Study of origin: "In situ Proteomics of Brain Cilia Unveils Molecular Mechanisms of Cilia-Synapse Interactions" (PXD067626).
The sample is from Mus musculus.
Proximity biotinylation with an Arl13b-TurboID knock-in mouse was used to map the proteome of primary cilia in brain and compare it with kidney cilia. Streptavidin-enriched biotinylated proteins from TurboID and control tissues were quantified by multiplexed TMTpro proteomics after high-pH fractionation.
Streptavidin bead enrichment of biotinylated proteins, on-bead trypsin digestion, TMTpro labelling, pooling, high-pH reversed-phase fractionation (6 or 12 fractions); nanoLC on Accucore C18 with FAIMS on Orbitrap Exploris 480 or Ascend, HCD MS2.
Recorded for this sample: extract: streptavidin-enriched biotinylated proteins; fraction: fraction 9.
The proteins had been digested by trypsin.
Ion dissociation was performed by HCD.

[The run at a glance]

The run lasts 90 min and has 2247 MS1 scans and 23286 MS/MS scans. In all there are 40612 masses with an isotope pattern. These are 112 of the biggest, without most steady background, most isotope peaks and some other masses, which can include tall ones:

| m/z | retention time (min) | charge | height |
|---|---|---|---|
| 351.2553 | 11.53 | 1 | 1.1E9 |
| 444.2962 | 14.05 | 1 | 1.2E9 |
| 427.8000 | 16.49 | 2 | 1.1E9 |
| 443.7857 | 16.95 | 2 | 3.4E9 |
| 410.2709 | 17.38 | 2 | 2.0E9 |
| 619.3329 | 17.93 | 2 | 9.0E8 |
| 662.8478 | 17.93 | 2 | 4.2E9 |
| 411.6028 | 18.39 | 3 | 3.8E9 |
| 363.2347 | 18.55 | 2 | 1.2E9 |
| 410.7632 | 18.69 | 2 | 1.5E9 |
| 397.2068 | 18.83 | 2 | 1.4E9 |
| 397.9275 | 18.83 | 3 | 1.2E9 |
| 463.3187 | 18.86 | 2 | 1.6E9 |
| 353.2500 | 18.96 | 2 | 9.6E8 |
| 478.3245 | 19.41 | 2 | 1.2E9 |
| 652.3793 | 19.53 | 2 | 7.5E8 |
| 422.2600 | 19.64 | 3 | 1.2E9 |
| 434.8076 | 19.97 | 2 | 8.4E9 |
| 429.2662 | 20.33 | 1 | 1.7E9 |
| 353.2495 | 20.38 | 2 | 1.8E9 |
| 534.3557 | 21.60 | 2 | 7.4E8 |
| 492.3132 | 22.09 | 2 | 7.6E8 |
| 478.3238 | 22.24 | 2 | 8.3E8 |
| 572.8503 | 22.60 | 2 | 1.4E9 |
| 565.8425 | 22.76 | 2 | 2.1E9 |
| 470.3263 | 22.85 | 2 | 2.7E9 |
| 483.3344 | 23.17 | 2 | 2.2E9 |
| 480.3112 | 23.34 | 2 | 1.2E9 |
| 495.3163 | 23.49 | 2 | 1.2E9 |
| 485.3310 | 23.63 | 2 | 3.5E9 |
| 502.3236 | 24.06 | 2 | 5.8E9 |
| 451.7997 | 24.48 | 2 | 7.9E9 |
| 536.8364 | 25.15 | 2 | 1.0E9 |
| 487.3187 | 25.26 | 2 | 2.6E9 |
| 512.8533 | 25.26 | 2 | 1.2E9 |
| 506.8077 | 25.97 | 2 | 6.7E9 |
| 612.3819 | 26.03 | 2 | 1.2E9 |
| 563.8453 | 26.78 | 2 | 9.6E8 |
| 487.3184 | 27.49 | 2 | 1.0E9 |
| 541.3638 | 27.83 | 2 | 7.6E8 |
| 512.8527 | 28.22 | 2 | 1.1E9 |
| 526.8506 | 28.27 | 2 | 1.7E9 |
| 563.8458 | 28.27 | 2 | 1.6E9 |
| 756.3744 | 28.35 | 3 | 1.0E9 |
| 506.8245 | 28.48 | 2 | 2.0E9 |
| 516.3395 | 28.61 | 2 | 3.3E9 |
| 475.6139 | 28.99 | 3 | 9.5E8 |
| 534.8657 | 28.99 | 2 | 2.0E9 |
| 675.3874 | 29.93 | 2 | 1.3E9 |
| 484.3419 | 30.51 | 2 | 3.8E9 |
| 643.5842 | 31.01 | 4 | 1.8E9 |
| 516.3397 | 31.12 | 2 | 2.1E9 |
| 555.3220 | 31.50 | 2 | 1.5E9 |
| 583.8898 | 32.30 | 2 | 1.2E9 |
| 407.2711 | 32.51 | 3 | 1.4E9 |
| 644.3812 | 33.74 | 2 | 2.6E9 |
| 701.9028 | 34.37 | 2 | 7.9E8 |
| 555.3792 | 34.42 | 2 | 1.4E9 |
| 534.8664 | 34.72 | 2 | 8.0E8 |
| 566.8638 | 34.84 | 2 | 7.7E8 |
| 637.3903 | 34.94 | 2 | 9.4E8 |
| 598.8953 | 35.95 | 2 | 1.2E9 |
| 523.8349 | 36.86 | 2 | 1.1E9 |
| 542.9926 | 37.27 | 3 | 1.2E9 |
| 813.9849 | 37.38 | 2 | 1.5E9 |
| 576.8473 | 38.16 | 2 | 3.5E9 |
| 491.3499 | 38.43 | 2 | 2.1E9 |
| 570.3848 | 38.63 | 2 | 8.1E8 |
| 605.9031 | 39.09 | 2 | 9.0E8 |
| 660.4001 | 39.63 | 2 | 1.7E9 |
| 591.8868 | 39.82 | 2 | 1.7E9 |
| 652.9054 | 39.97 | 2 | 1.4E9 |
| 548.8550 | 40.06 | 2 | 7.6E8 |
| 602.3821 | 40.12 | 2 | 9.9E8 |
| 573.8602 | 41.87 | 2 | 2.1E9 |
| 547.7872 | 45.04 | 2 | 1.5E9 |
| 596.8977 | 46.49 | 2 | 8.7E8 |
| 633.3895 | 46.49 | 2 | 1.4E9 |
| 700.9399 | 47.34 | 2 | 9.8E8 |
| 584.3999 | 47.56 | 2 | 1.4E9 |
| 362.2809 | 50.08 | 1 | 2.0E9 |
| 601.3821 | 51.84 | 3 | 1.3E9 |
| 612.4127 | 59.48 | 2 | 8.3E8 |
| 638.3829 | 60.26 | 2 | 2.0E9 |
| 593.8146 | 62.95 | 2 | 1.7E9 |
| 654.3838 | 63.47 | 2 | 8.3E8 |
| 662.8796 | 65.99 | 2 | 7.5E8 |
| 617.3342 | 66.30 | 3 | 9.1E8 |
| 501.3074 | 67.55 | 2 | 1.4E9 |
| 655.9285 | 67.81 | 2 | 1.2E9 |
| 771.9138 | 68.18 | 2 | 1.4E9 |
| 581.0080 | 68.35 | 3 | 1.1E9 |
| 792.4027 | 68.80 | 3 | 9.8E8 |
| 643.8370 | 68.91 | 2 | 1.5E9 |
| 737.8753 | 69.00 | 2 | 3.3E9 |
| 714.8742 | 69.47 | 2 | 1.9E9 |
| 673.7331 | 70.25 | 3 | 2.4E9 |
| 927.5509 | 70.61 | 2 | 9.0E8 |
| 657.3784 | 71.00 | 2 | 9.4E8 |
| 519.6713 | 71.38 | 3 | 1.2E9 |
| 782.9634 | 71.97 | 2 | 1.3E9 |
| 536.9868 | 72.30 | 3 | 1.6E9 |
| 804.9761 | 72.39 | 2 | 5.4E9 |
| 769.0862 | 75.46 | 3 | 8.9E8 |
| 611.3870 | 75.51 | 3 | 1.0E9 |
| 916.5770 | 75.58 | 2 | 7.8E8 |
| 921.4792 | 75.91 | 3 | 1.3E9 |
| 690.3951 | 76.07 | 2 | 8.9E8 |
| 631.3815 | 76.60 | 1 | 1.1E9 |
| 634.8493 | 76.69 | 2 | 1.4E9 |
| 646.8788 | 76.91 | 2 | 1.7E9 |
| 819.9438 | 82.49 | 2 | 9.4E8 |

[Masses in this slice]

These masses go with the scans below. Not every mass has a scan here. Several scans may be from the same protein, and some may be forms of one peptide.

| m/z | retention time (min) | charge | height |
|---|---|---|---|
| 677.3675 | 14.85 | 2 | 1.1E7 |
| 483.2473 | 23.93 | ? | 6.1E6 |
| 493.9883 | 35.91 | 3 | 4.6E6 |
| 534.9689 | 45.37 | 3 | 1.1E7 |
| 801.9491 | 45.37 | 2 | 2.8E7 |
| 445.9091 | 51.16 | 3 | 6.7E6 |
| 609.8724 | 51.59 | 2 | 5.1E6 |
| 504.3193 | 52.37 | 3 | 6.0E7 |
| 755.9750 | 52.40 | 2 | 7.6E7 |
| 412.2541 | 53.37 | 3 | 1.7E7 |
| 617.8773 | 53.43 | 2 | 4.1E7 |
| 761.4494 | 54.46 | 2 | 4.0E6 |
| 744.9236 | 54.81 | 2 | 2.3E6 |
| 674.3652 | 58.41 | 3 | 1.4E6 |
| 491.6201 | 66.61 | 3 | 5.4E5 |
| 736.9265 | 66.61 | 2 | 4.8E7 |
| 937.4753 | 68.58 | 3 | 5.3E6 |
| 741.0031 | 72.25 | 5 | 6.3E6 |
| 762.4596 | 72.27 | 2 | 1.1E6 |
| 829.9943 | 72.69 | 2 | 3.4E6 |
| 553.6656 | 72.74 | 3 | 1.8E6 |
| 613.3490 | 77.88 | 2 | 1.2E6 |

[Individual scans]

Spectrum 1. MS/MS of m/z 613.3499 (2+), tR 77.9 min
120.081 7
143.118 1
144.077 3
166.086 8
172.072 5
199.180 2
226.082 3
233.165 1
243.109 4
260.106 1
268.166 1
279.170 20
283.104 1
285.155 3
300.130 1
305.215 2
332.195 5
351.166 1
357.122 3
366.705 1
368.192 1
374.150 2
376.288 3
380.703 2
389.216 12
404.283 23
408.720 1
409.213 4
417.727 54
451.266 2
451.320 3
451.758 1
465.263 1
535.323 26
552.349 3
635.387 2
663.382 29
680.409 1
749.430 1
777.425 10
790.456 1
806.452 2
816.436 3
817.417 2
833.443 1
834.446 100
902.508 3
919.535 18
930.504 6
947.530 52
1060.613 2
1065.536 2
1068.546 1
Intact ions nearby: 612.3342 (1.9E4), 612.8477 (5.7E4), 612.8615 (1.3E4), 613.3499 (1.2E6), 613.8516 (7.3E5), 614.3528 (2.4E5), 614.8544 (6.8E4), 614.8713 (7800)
Annotated peaks: 166.086: y1 +F | 279.170: y2 +L | 404.283: b1 +[TMTpro]-V | 535.323: b2 +M | 663.382: b3 +Q | 777.425: b4 +N | 834.446: b5 +G | 947.530: b6 +L | 1060.613: b7 +L | 816.436: b5-H2O | 817.417: b5-NH3 | 930.504: b6-NH3 | 376.288: a1 | 635.387: a3 | 749.430: a4 | 806.452: a5 | 919.535: a6 | 144.077: NG-CO internal | 172.072: NG internal | 243.109: QN internal | 260.106: MQ internal | 285.155: NGL internal | 300.130: QNG internal | 374.150: MQN internal | 120.081: imm. F | 305.215: whole tag
Suggested sequence: [TMTpro]-VMQNGLLF
Conf.: confident, 99%

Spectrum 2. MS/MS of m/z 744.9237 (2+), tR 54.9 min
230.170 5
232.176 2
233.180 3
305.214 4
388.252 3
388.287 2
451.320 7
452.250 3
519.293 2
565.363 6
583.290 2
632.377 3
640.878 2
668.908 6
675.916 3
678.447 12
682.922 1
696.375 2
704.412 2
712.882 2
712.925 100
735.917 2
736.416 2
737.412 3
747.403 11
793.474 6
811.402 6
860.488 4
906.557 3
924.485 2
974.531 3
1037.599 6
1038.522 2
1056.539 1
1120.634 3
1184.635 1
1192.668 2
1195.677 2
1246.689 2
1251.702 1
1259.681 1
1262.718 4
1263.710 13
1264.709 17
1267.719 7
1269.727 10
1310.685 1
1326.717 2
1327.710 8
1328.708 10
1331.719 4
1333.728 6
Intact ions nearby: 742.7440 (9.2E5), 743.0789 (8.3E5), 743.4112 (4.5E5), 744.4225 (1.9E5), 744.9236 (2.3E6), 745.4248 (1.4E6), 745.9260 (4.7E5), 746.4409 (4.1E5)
Annotated peaks: 451.320: y1 +K[TMTpro] | 565.363: y2 +N | 678.447: y3 +L | 793.474: y4 +D | 906.557: y5 +L | 1037.599: y6 +M | 452.250: b1 +[TMTpro]-M[Oxidation] | 583.290: b2 +M | 696.375: b3 +L | 811.402: b4 +D | 924.485: b5 +L | 1038.522: b6 +N | 519.293: b2-CH4SO | 632.377: b3-CH4SO | 747.403: b4-CH4SO | 860.488: b5-CH4SO | 974.531: b6-CH4SO | 712.925: parent-CH4SO^2 | 735.917: parent-H2O^2 | 736.416: parent-NH3^2 | 305.214: whole tag
Suggested sequence: [TMTpro]-M[Oxidation]MLDLNK[TMTpro]
Conf.: confident, 99%

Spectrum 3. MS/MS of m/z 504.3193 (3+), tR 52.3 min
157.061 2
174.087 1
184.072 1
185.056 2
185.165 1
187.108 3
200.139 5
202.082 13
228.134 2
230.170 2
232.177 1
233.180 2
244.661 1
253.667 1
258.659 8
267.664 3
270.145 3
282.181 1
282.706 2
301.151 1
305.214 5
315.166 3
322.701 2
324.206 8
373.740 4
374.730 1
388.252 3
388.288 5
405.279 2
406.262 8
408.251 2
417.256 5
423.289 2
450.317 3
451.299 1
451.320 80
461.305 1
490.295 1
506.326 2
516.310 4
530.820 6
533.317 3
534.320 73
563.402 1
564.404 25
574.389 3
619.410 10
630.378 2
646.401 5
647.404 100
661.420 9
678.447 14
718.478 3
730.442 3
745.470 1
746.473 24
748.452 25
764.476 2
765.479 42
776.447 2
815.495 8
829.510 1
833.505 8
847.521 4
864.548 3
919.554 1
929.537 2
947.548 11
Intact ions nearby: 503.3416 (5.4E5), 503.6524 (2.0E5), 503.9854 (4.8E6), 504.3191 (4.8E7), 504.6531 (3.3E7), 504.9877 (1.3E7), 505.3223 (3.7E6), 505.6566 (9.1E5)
Annotated peaks: 451.320: y1 +K[TMTpro] | 564.404: y2 +L | 282.706: y2^2 | 678.447: y3 +N | 765.479: y4 +S | 864.548: y5 +V | 406.262: b1 +[TMTpro]-T | 534.320: b2 +Q | 647.404: b3 +L | 746.473: b4 +V | 833.505: b5 +S | 947.548: b6 +N | 661.420: y3-NH3 | 748.452: y4-NH3 | 374.730: y4-NH3^2 | 847.521: y5-NH3 | 516.310: b2-H2O | 630.378: b3-NH3 | 815.495: b5-H2O | 929.537: b6-H2O | 506.326: a2 | 619.410: a3 | 718.478: a4 | 919.554: a6 | 174.087: SN-CO internal | 184.072: SN-H2O internal | 187.108: VS internal | 200.139: NL-CO internal | 202.082: SN internal | 228.134: NL internal | 301.151: VSN internal | 315.166: SNL internal | 305.214: whole tag
Suggested sequence: [TMTpro]-TQLVSNLK[TMTpro]
Conf.: confident, 99%

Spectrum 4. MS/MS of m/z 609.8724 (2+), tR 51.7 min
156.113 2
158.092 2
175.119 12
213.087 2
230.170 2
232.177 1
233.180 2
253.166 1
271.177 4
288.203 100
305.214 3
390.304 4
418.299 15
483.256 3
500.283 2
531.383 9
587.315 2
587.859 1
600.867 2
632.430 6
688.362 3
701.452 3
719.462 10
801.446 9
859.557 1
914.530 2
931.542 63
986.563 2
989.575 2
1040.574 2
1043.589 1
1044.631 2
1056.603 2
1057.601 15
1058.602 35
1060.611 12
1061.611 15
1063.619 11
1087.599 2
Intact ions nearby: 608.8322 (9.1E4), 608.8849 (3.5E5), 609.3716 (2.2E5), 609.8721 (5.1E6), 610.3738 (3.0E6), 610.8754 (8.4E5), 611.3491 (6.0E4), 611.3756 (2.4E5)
Annotated peaks: 175.119: y1 +R | 288.203: y2 +L | 500.283: y4 +PD | 587.315: y5 +S | 688.362: y6 +T | 801.446: y7 +L | 418.299: b1 +[TMTpro]-I | 531.383: b2 +L | 632.430: b3 +T | 719.462: b4 +S | 931.542: b6 +PD | 1044.631: b7 +L | 158.092: y1-NH3 | 271.177: y2-NH3 | 483.256: y4-NH3 | 701.452: b4-H2O | 390.304: a1 | 600.867: parent-H2O^2 | 213.087: PD internal | 305.214: whole tag
Suggested sequence: [TMTpro]-ILTSPDLR
Conf.: confident, 99%

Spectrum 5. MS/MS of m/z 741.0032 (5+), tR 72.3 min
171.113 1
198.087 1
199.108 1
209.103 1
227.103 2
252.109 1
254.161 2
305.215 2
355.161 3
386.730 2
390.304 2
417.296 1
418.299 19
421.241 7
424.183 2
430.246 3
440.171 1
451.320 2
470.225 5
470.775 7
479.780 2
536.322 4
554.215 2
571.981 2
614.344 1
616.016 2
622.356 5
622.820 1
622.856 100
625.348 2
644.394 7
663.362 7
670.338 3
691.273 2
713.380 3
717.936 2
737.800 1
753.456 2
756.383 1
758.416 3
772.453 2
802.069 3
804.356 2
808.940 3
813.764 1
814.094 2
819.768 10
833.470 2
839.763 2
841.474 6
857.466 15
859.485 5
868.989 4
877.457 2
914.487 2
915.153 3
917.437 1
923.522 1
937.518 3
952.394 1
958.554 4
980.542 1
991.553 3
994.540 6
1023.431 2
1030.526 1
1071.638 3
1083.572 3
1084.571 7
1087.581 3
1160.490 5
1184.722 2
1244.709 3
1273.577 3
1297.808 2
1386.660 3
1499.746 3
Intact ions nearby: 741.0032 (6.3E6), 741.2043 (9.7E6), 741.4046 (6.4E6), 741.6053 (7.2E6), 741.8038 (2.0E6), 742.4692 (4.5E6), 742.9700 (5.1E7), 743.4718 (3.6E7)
Annotated peaks: 451.320: y1 +K[TMTpro] | 991.553: y5 | 1244.709: y7 +PR | 622.856: y7^2 | 758.416: y10^2 +GVD | 808.940: y11^2 +T | 857.466: y12^2 +P | 571.981: y12^3 | 914.487: y13^2 +N | 756.383: y17^3 | 802.069: y18^3 +H | 839.763: y19^3 +L | 877.457: y20^3 +L | 915.153: y21^3 +L | 418.299: b1 +[TMTpro]-I | 644.394: b3 +PE | 772.453: b4 +Q | 859.485: b5 +S | 958.554: b6 +V | 1071.638: b7 +L | 1184.722: b8 +L | 1297.808: b9 +L | 717.936: b10^2 +H | 753.456: b11^2 +A | 833.470: b12^2 +C[Carbamidomethyl] | 868.989: b13^2 +A | 937.518: b14^2 +H | 625.348: b14^3 | 994.540: b15^2 +N | 663.362: b15^3 | 819.768: b20^3 | 614.344: y7-NH3^2 | 841.474: b5-H2O | 390.304: a1 | 171.113: PT-CO internal | 199.108: PT internal | 209.103: HA internal | 227.103: PE internal | 252.109: HN internal | 254.161: PR internal | 355.161: PEQ internal | 440.171: HAC[Carbamidomethyl]A internal | 470.225: PTGVD internal | 305.215: whole tag
Suggested sequence: [TMTpro]-IPEQSVLLLHAC[Carbamidomethyl]AHNPTGVDPRPEQWK[TMTpro]
Conf.: confident, 99%

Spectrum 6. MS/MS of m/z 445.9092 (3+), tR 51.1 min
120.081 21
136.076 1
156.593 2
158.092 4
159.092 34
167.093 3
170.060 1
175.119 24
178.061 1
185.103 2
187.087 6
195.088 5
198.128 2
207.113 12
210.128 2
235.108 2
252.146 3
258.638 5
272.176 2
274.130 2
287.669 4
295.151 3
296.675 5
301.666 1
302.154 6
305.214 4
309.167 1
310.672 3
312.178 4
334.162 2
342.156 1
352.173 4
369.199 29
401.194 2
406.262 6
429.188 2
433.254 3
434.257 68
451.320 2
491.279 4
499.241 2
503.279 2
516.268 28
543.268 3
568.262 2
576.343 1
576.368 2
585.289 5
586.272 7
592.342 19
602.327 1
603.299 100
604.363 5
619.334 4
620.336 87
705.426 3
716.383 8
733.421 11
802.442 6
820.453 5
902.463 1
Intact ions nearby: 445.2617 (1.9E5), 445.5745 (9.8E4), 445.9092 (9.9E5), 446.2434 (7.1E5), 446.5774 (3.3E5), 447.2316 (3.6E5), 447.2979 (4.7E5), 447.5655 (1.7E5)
Annotated peaks: 175.119: y1 +R | 312.178: y2 +H | 156.593: y2^2 | 369.199: y3 +G | 185.103: y3^2 | 516.268: y4 +F | 258.638: y4^2 | 603.299: y5 +S | 302.154: y5^2 | 716.383: y6 +L | 902.463: y7 +W | 434.257: b1 +[TMTpro]-E | 620.336: b2 +W | 733.421: b3 +L | 820.453: b4 +S | 158.092: y1-NH3 | 295.151: y2-NH3 | 352.173: y3-NH3 | 499.241: y4-NH3 | 585.289: y5-H2O | 586.272: y5-NH3 | 602.327: b2-H2O | 802.442: b4-H2O | 406.262: a1 | 592.342: a2 | 705.426: a3 | 167.093: GH-CO internal | 195.088: GH internal | 207.113: SF-CO internal | 235.108: SF internal | 342.156: FGH internal | 429.188: SFGH internal | 120.081: imm. F | 159.092: imm. W | 305.214: whole tag
Suggested sequence: [TMTpro]-EWLSFGHR
Conf.: probable, 95%

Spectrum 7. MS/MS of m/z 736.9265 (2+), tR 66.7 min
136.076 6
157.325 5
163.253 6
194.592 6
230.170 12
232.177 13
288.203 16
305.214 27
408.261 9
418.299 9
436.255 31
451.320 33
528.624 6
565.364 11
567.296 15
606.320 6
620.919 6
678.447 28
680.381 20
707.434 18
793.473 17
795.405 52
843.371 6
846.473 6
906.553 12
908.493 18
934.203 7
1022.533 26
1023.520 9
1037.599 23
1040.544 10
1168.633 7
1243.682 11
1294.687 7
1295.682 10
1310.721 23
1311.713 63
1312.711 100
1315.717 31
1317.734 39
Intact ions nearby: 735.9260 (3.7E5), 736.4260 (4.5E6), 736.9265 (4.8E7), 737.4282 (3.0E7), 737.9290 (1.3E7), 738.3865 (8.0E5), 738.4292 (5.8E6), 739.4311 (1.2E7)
Against scan 2, the neutral mass is about 15.99 Da lighter. Recurring here: scan 2's y1, y2, y3, y4, y5 and y6. Moved by the same mass: scan 2's b1 to 436.255, b2 to 567.296, b3 to 680.381, b4 to 795.405, b5 to 908.493.
Annotated peaks: 451.320: y1 +K[TMTpro] | 565.364: y2 +N | 678.447: y3 +L | 793.473: y4 +D | 906.553: y5 +L | 1037.599: y6 +M | 436.255: b1 +[TMTpro]-M | 567.296: b2 +M | 680.381: b3 +L | 795.405: b4 +D | 908.493: b5 +L | 1022.533: b6 +N | 408.261: a1 | 305.214: whole tag
Suggested sequence: [TMTpro]-MMLDLNK[TMTpro]
Conf.: confident, 99%

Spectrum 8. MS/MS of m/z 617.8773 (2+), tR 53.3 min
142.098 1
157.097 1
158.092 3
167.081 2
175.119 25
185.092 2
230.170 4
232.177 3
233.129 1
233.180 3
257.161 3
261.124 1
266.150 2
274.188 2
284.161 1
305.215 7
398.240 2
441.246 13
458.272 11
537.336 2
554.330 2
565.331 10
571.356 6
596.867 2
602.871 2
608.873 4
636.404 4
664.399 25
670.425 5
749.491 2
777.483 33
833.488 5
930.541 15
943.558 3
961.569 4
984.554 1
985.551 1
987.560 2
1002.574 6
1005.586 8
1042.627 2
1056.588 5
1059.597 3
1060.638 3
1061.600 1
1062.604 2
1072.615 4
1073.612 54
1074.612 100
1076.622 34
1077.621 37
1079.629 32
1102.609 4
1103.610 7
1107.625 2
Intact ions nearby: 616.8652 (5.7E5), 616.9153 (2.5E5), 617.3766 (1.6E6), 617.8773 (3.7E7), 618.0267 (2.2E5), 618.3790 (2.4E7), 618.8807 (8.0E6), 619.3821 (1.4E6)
Annotated peaks: 175.119: y1 +R | 274.188: y2 +V | 458.272: y4 +PS | 571.356: y5 +L | 670.425: y6 +V | 833.488: y7 +Y | 565.331: b2 +[TMTpro]-PY | 664.399: b3 +V | 777.483: b4 +L | 961.569: b6 +PS | 1060.638: b7 +V | 158.092: y1-NH3 | 257.161: y2-NH3 | 441.246: y4-NH3 | 554.330: y5-NH3 | 943.558: b6-H2O | 1042.627: b7-H2O | 537.336: a2 | 636.404: a3 | 749.491: a4 | 608.873: parent-H2O^2 | 266.150: PSV-H2O internal | 284.161: PSV internal | 305.215: whole tag
Suggested sequence: [TMTpro]-PYVLPSVR
Conf.: confident, 99%

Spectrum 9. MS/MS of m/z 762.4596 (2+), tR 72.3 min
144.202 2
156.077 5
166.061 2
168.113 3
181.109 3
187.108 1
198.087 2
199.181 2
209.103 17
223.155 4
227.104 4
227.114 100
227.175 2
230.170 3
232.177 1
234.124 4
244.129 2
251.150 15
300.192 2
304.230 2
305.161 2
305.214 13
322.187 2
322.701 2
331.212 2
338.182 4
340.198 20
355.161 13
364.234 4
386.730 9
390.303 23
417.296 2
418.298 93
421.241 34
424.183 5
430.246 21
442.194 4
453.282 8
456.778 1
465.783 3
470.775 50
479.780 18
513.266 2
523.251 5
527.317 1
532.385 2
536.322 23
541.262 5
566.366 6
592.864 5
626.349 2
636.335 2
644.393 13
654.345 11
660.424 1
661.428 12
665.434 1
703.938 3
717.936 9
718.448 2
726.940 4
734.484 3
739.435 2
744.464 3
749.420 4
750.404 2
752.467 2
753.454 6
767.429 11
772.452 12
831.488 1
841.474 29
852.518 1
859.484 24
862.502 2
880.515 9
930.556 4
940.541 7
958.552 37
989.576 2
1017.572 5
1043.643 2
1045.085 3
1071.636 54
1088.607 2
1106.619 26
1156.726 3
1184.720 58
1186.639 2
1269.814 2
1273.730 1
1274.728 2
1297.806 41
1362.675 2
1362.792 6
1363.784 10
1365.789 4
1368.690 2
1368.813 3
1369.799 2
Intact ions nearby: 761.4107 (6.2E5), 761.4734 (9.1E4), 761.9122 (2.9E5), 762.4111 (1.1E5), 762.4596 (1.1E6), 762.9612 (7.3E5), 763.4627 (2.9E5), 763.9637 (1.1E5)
Relative to scan 5, this peptide measures about 2177.07 Da lighter. The peaks in common include scan 5's b3, b4, b5, b6, b7, b8, b9 and b10^2.
Annotated peaks: 227.114: y2 +HA | 340.198: y3 +L | 453.282: y4 +L | 566.366: y5 +L | 665.434: y6 +V | 752.467: y7 +S | 1106.619: y10 +PEQ | 418.298: b1 +[TMTpro]-I | 644.393: b3 +PE | 772.452: b4 +Q | 859.484: b5 +S | 958.552: b6 +V | 1071.636: b7 +L | 1184.720: b8 +L | 1297.806: b9 +L | 717.936: b10^2 +H | 209.103: y2-H2O | 322.187: y3-H2O | 1088.607: y10-H2O | 841.474: b5-H2O | 940.541: b6-H2O | 390.303: a1 | 831.488: a5 | 930.556: a6 | 1043.643: a7 | 1156.726: a8 | 1269.814: a9 | 753.454: parent-H2O^2 | 187.108: SV internal | 199.181: LL-CO internal | 223.155: LH-CO internal | 227.104: PE internal | 227.175: LL internal | 251.150: LH internal | 300.192: SVL internal | 355.161: PEQ internal | 364.234: LLH internal | 442.194: PEQS internal | 541.262: PEQSV internal | 654.345: PEQSVL internal | 305.214: whole tag
Suggested sequence: [TMTpro]-IPEQSVLLLHA
Conf.: confident, 99%

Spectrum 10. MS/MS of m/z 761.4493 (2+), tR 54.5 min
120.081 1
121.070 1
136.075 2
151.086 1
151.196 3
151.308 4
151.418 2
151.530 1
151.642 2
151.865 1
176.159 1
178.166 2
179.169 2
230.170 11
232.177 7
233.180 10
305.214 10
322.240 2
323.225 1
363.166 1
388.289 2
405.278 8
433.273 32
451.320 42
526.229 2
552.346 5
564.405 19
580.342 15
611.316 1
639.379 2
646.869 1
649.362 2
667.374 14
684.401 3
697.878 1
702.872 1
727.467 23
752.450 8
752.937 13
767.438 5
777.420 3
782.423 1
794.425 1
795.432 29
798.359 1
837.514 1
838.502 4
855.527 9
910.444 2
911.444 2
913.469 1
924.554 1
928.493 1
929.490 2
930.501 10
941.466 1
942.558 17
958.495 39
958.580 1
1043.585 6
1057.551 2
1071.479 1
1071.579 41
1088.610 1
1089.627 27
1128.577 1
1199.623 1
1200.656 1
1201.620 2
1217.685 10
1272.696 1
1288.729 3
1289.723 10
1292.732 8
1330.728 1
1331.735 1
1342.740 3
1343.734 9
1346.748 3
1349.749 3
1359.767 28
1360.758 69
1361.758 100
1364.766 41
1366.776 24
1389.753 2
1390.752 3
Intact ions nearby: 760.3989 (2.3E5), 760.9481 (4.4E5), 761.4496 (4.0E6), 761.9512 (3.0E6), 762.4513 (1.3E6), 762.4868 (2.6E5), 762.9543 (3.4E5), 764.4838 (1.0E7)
Annotated peaks: 451.320: y1 +K[TMTpro] | 564.405: y2 +I | 727.467: y3 +Y | 855.527: y4 +Q | 942.558: y5 +S | 1089.627: y6 +F | 433.273: b1 +[TMTpro]-Q | 580.342: b2 +F | 667.374: b3 +S | 795.432: b4 +Q | 958.495: b5 +Y | 1071.579: b6 +I | 837.514: y4-H2O | 838.502: y4-NH3 | 924.554: y5-H2O | 649.362: b3-H2O | 777.420: b4-H2O | 941.466: b5-NH3 | 405.278: a1 | 552.346: a2 | 639.379: a3 | 767.438: a4 | 930.501: a5 | 1043.585: a6 | 752.450: parent-H2O^2 | 752.937: parent-NH3^2 | 363.166: FSQ internal | 526.229: FSQY internal | 120.081: imm. F | 136.075: imm. Y | 305.214: whole tag
Suggested sequence: [TMTpro]-QFSQYIK[TMTpro]
Conf.: confident, 99%

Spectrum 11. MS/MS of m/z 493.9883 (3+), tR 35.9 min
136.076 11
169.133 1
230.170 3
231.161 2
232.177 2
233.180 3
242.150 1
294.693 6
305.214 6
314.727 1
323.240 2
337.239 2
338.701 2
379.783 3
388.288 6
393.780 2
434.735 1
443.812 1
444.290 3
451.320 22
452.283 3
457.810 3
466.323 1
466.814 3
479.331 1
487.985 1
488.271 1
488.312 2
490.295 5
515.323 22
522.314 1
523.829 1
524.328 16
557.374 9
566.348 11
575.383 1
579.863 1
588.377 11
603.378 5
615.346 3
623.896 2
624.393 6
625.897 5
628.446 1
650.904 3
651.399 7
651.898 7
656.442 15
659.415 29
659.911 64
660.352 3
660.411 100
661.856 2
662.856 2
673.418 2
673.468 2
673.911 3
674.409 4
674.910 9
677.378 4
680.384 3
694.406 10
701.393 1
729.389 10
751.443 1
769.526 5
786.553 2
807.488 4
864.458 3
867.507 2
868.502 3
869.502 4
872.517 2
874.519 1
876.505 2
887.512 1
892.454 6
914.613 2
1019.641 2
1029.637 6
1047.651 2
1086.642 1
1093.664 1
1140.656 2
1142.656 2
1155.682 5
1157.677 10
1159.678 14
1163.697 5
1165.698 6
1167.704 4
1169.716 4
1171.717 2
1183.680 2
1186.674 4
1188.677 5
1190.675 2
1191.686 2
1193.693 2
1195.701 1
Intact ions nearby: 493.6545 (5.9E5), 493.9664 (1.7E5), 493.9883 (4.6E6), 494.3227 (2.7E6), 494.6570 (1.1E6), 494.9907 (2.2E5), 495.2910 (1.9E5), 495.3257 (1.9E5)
Annotated peaks: 451.320: y1 +K[TMTpro] | 566.348: y2 +D | 694.406: y3 +Q | 807.488: y4 +I | 1019.641: y6 +LV | 231.161: b1^2 +[TMTpro]-R | 673.468: b3 +LV | 337.239: b3^2 | 786.553: b4 +I | 393.780: b4^2 | 914.613: b5 +Q | 457.810: b5^2 | 1029.637: b6 +D | 515.323: b6^2 | 677.378: y3-NH3 | 338.701: y3-H2O^2 | 557.374: b2-NH3 | 656.442: b3-NH3 | 769.526: b4-NH3 | 487.985: parent-H2O^3 | 488.312: parent-NH3^3 | 305.214: whole tag
Suggested sequence: [TMTpro]-RLVIQDK[TMTpro]
Conf.: probable, 95%

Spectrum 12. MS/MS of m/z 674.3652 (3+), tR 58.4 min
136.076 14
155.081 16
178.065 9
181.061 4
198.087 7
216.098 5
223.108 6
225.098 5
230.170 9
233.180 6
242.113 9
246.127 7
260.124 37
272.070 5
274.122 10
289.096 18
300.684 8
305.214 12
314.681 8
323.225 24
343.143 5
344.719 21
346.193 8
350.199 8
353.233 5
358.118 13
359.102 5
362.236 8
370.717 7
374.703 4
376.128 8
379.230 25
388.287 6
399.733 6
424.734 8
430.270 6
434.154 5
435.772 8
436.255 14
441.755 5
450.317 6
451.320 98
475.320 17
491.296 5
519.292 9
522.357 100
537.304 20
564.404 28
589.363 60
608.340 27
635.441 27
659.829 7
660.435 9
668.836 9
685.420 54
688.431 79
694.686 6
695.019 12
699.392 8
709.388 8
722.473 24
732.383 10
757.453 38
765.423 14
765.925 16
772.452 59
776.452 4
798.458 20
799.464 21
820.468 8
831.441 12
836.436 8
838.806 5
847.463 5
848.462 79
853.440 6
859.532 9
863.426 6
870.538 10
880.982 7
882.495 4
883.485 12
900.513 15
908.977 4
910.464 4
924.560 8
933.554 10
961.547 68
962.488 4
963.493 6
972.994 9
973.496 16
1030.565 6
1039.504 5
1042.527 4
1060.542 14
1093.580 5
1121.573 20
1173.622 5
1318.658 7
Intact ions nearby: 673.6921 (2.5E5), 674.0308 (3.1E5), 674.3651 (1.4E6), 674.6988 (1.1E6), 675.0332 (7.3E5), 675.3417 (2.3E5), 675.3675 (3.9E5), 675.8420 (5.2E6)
Annotated peaks: 451.320: y1 +K[TMTpro] | 522.357: y2 +A | 685.420: y3 +Y | 772.452: y4 +S | 900.513: y5 +Q | 1060.542: y6 +C[Carbamidomethyl] | 1173.622: y7 +L | 362.236: b1 +[TMTpro]-G | 475.320: b2 +I | 589.363: b3 +N | 688.431: b4 +V | 848.462: b5 +C[Carbamidomethyl] | 961.547: b6 +L | 1121.573: b7 +C[Carbamidomethyl] | 882.495: y5-H2O | 883.485: y5-NH3 | 441.755: y5-H2O^2 | 1042.527: y6-H2O | 831.441: b5-NH3 | 1318.658: b9-H2O | 660.435: a4 | 820.468: a5 | 933.554: a6 | 1093.580: a7 | 198.087: QS-H2O internal | 216.098: QS internal | 246.127: C[Carbamidomethyl]L-CO internal | 274.122: C[Carbamidomethyl]L internal | 289.096: C[Carbamidomethyl]Q internal | 358.118: C[Carbamidomethyl]QS-H2O internal | 376.128: C[Carbamidomethyl]QS internal | 434.154: C[Carbamidomethyl]LC[Carbamidomethyl] internal | 136.076: imm. Y | 305.214: whole tag
Suggested sequence: [TMTpro]-GINVC[Carbamidomethyl]LC[Carbamidomethyl]QSYAK[TMTpro]
Conf.: confident, 99%

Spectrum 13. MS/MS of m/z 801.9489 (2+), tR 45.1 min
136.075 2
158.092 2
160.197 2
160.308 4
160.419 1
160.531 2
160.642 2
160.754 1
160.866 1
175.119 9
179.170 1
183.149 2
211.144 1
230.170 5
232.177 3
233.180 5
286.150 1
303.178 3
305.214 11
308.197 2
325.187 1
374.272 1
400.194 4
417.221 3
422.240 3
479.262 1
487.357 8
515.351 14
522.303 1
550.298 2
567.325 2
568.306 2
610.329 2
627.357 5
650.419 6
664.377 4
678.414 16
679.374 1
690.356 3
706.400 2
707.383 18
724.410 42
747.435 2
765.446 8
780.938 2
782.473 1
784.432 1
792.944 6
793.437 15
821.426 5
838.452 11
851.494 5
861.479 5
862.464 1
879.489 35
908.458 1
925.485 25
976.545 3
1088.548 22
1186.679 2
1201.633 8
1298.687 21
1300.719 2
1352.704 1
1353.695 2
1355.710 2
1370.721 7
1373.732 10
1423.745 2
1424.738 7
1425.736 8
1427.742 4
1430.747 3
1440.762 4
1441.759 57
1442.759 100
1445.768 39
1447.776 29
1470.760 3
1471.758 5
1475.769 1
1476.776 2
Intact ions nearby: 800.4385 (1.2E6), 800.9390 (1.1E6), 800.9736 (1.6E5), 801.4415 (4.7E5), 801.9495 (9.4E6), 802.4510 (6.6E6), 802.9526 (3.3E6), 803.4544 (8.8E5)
Annotated peaks: 175.119: y1 +R | 303.178: y3 +GA | 417.221: y4 +N | 627.357: y6 +PL | 724.410: y7 +P | 838.452: y8 +N | 925.485: y9 +S | 1088.548: y10 +Y | 1201.633: y11 +L | 515.351: b2 +[TMTpro]-PL | 678.414: b3 +Y | 765.446: b4 +S | 879.489: b5 +N | 976.545: b6 +P | 1186.679: b8 +PL | 1300.719: b9 +N | 158.092: y1-NH3 | 286.150: y3-NH3 | 400.194: y4-NH3 | 610.329: y6-NH3 | 707.383: y7-NH3 | 821.426: y8-NH3 | 908.458: y9-NH3 | 747.435: b4-H2O | 861.479: b5-H2O | 862.464: b5-NH3 | 374.272: a1 | 487.357: a2 | 650.419: a3 | 851.494: a5 | 792.944: parent-H2O^2 | 793.437: parent-NH3^2 | 183.149: PL-CO internal | 211.144: PL internal | 308.197: PPL internal | 325.187: PLN internal | 422.240: NPPL internal | 479.262: PPLNG internal | 550.298: PPLNGA internal | 136.075: imm. Y | 305.214: whole tag
Suggested sequence: [TMTpro]-PLYSNPPLNGAR
Conf.: confident, 99%

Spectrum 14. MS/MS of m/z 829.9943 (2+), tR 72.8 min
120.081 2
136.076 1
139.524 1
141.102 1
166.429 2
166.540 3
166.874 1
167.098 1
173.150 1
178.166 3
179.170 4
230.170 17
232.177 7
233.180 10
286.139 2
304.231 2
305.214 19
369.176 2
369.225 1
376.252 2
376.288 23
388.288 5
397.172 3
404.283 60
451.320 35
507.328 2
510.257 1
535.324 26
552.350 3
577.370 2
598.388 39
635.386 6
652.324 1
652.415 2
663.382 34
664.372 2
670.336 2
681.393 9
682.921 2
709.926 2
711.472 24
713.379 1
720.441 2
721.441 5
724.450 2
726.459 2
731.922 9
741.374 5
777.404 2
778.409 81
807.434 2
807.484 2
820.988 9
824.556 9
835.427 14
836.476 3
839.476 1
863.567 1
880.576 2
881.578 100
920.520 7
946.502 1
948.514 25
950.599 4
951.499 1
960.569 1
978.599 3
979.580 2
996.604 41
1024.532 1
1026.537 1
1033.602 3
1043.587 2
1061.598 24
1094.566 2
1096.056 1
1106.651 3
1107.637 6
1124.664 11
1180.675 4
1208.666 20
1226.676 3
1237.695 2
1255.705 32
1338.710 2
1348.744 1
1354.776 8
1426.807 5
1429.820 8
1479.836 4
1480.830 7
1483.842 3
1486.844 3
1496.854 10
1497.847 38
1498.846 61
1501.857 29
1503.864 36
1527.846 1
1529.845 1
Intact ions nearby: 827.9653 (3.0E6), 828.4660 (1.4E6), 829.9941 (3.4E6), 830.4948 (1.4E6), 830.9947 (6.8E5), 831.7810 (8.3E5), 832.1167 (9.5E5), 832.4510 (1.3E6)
Against scan 1, this peptide measures about 433.29 Da heavier. Recurring here: scan 1's b1, b2 and b3.
Annotated peaks: 451.320: y1 +K[TMTpro] | 598.388: y2 +F | 711.472: y3 +L | 824.556: y4 +L | 881.578: y5 +G | 996.604: y6 +N[Deamidated] | 1124.664: y7 +Q | 1255.705: y8 +M | 404.283: b1 +[TMTpro]-V | 535.324: b2 +M | 663.382: b3 +Q | 778.409: b4 +N[Deamidated] | 835.427: b5 +G | 948.514: b6 +L | 1061.598: b7 +L | 1208.666: b8 +F | 979.580: y6-NH3 | 1107.637: y7-NH3 | 1043.587: b7-H2O | 376.288: a1 | 507.328: a2 | 635.386: a3 | 807.434: a5 | 920.520: a6 | 1033.602: a7 | 1180.675: a8 | 820.988: parent-H2O^2 | 286.139: N[Deamidated]GL internal | 120.081: imm. F | 305.214: whole tag
Suggested sequence: [TMTpro]-VMQN[Deamidated]GLLFK[TMTpro]
Conf.: confident, 99%

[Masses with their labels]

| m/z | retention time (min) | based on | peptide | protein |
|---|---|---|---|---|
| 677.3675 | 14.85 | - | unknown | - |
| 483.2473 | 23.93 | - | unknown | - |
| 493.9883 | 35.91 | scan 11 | [TMTpro]-RLVIQDK[TMTpro] | Rpl5 |
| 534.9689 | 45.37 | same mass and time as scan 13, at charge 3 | [TMTpro]-PLYSNPPLNGAR | Got2 |
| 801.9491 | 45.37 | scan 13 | [TMTpro]-PLYSNPPLNGAR | Got2 |
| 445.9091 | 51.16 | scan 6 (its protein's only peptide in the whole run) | [TMTpro]-EWLSFGHR | Sbf1 (or a close relative) (rests on one peptide) |
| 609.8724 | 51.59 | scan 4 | [TMTpro]-ILTSPDLR | Got2 |
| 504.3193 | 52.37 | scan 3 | [TMTpro]-TQLVSNLK[TMTpro] | Got2 |
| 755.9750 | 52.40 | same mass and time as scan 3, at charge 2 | [TMTpro]-TQLVSNLK[TMTpro] | Got2 |
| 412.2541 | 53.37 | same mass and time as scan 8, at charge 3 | [TMTpro]-PYVLPSVR | Got2 |
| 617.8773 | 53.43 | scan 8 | [TMTpro]-PYVLPSVR | Got2 |
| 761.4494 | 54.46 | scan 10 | [TMTpro]-QFSQYIK[TMTpro] | Rpl5 |
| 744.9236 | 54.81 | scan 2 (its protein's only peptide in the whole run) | [TMTpro]-M[Oxidation]MLDLNK[TMTpro] | Hadhb (rests on one peptide) |
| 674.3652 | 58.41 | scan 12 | [TMTpro]-GINVC[Carbamidomethyl]LC[Carbamidomethyl]QSYAK[TMTpro] | Got2 |
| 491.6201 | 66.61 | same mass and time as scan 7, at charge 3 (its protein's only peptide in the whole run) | [TMTpro]-MMLDLNK[TMTpro] | Hadhb (rests on one peptide) |
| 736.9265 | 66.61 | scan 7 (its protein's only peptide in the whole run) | [TMTpro]-MMLDLNK[TMTpro] | Hadhb (rests on one peptide) |
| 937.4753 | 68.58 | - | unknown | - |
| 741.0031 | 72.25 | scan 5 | [TMTpro]-IPEQSVLLLHAC[Carbamidomethyl]AHNPTGVDPRPEQWK[TMTpro] | Got2 |
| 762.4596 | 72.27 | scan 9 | [TMTpro]-IPEQSVLLLHA | Got2 |
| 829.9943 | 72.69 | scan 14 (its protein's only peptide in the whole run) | [TMTpro]-VMQN[Deamidated]GLLFK[TMTpro] | Gpd1l (rests on one peptide) |
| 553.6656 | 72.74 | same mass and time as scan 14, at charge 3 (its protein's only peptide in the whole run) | [TMTpro]-VMQN[Deamidated]GLLFK[TMTpro] | Gpd1l (rests on one peptide) |
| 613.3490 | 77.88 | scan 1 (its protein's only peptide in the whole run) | [TMTpro]-VMQNGLLF | Gpd1l (rests on one peptide) |

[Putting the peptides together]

- Scans 1 and 14: 2 peptides of Glycerol-3-phosphate dehydrogenase 1-like protein (Gpd1l, Q3ULJ0). These scans cover residues 172-180 of its 351 residues.
- Scans 3, 4, 5, 8, 9, 12 and 13: 7 peptides of Aspartate aminotransferase, mitochondrial (Got2, P05202). These scans cover residues 74-81, 201-227, 268-279, 314-325, 330-337 and 356-363 of its 430 residues.
- Scans 10 and 11: 2 peptides of Large ribosomal subunit protein uL18 (Rpl5, P47962). These scans cover residues 35-41 and 222-228 of its 297 residues.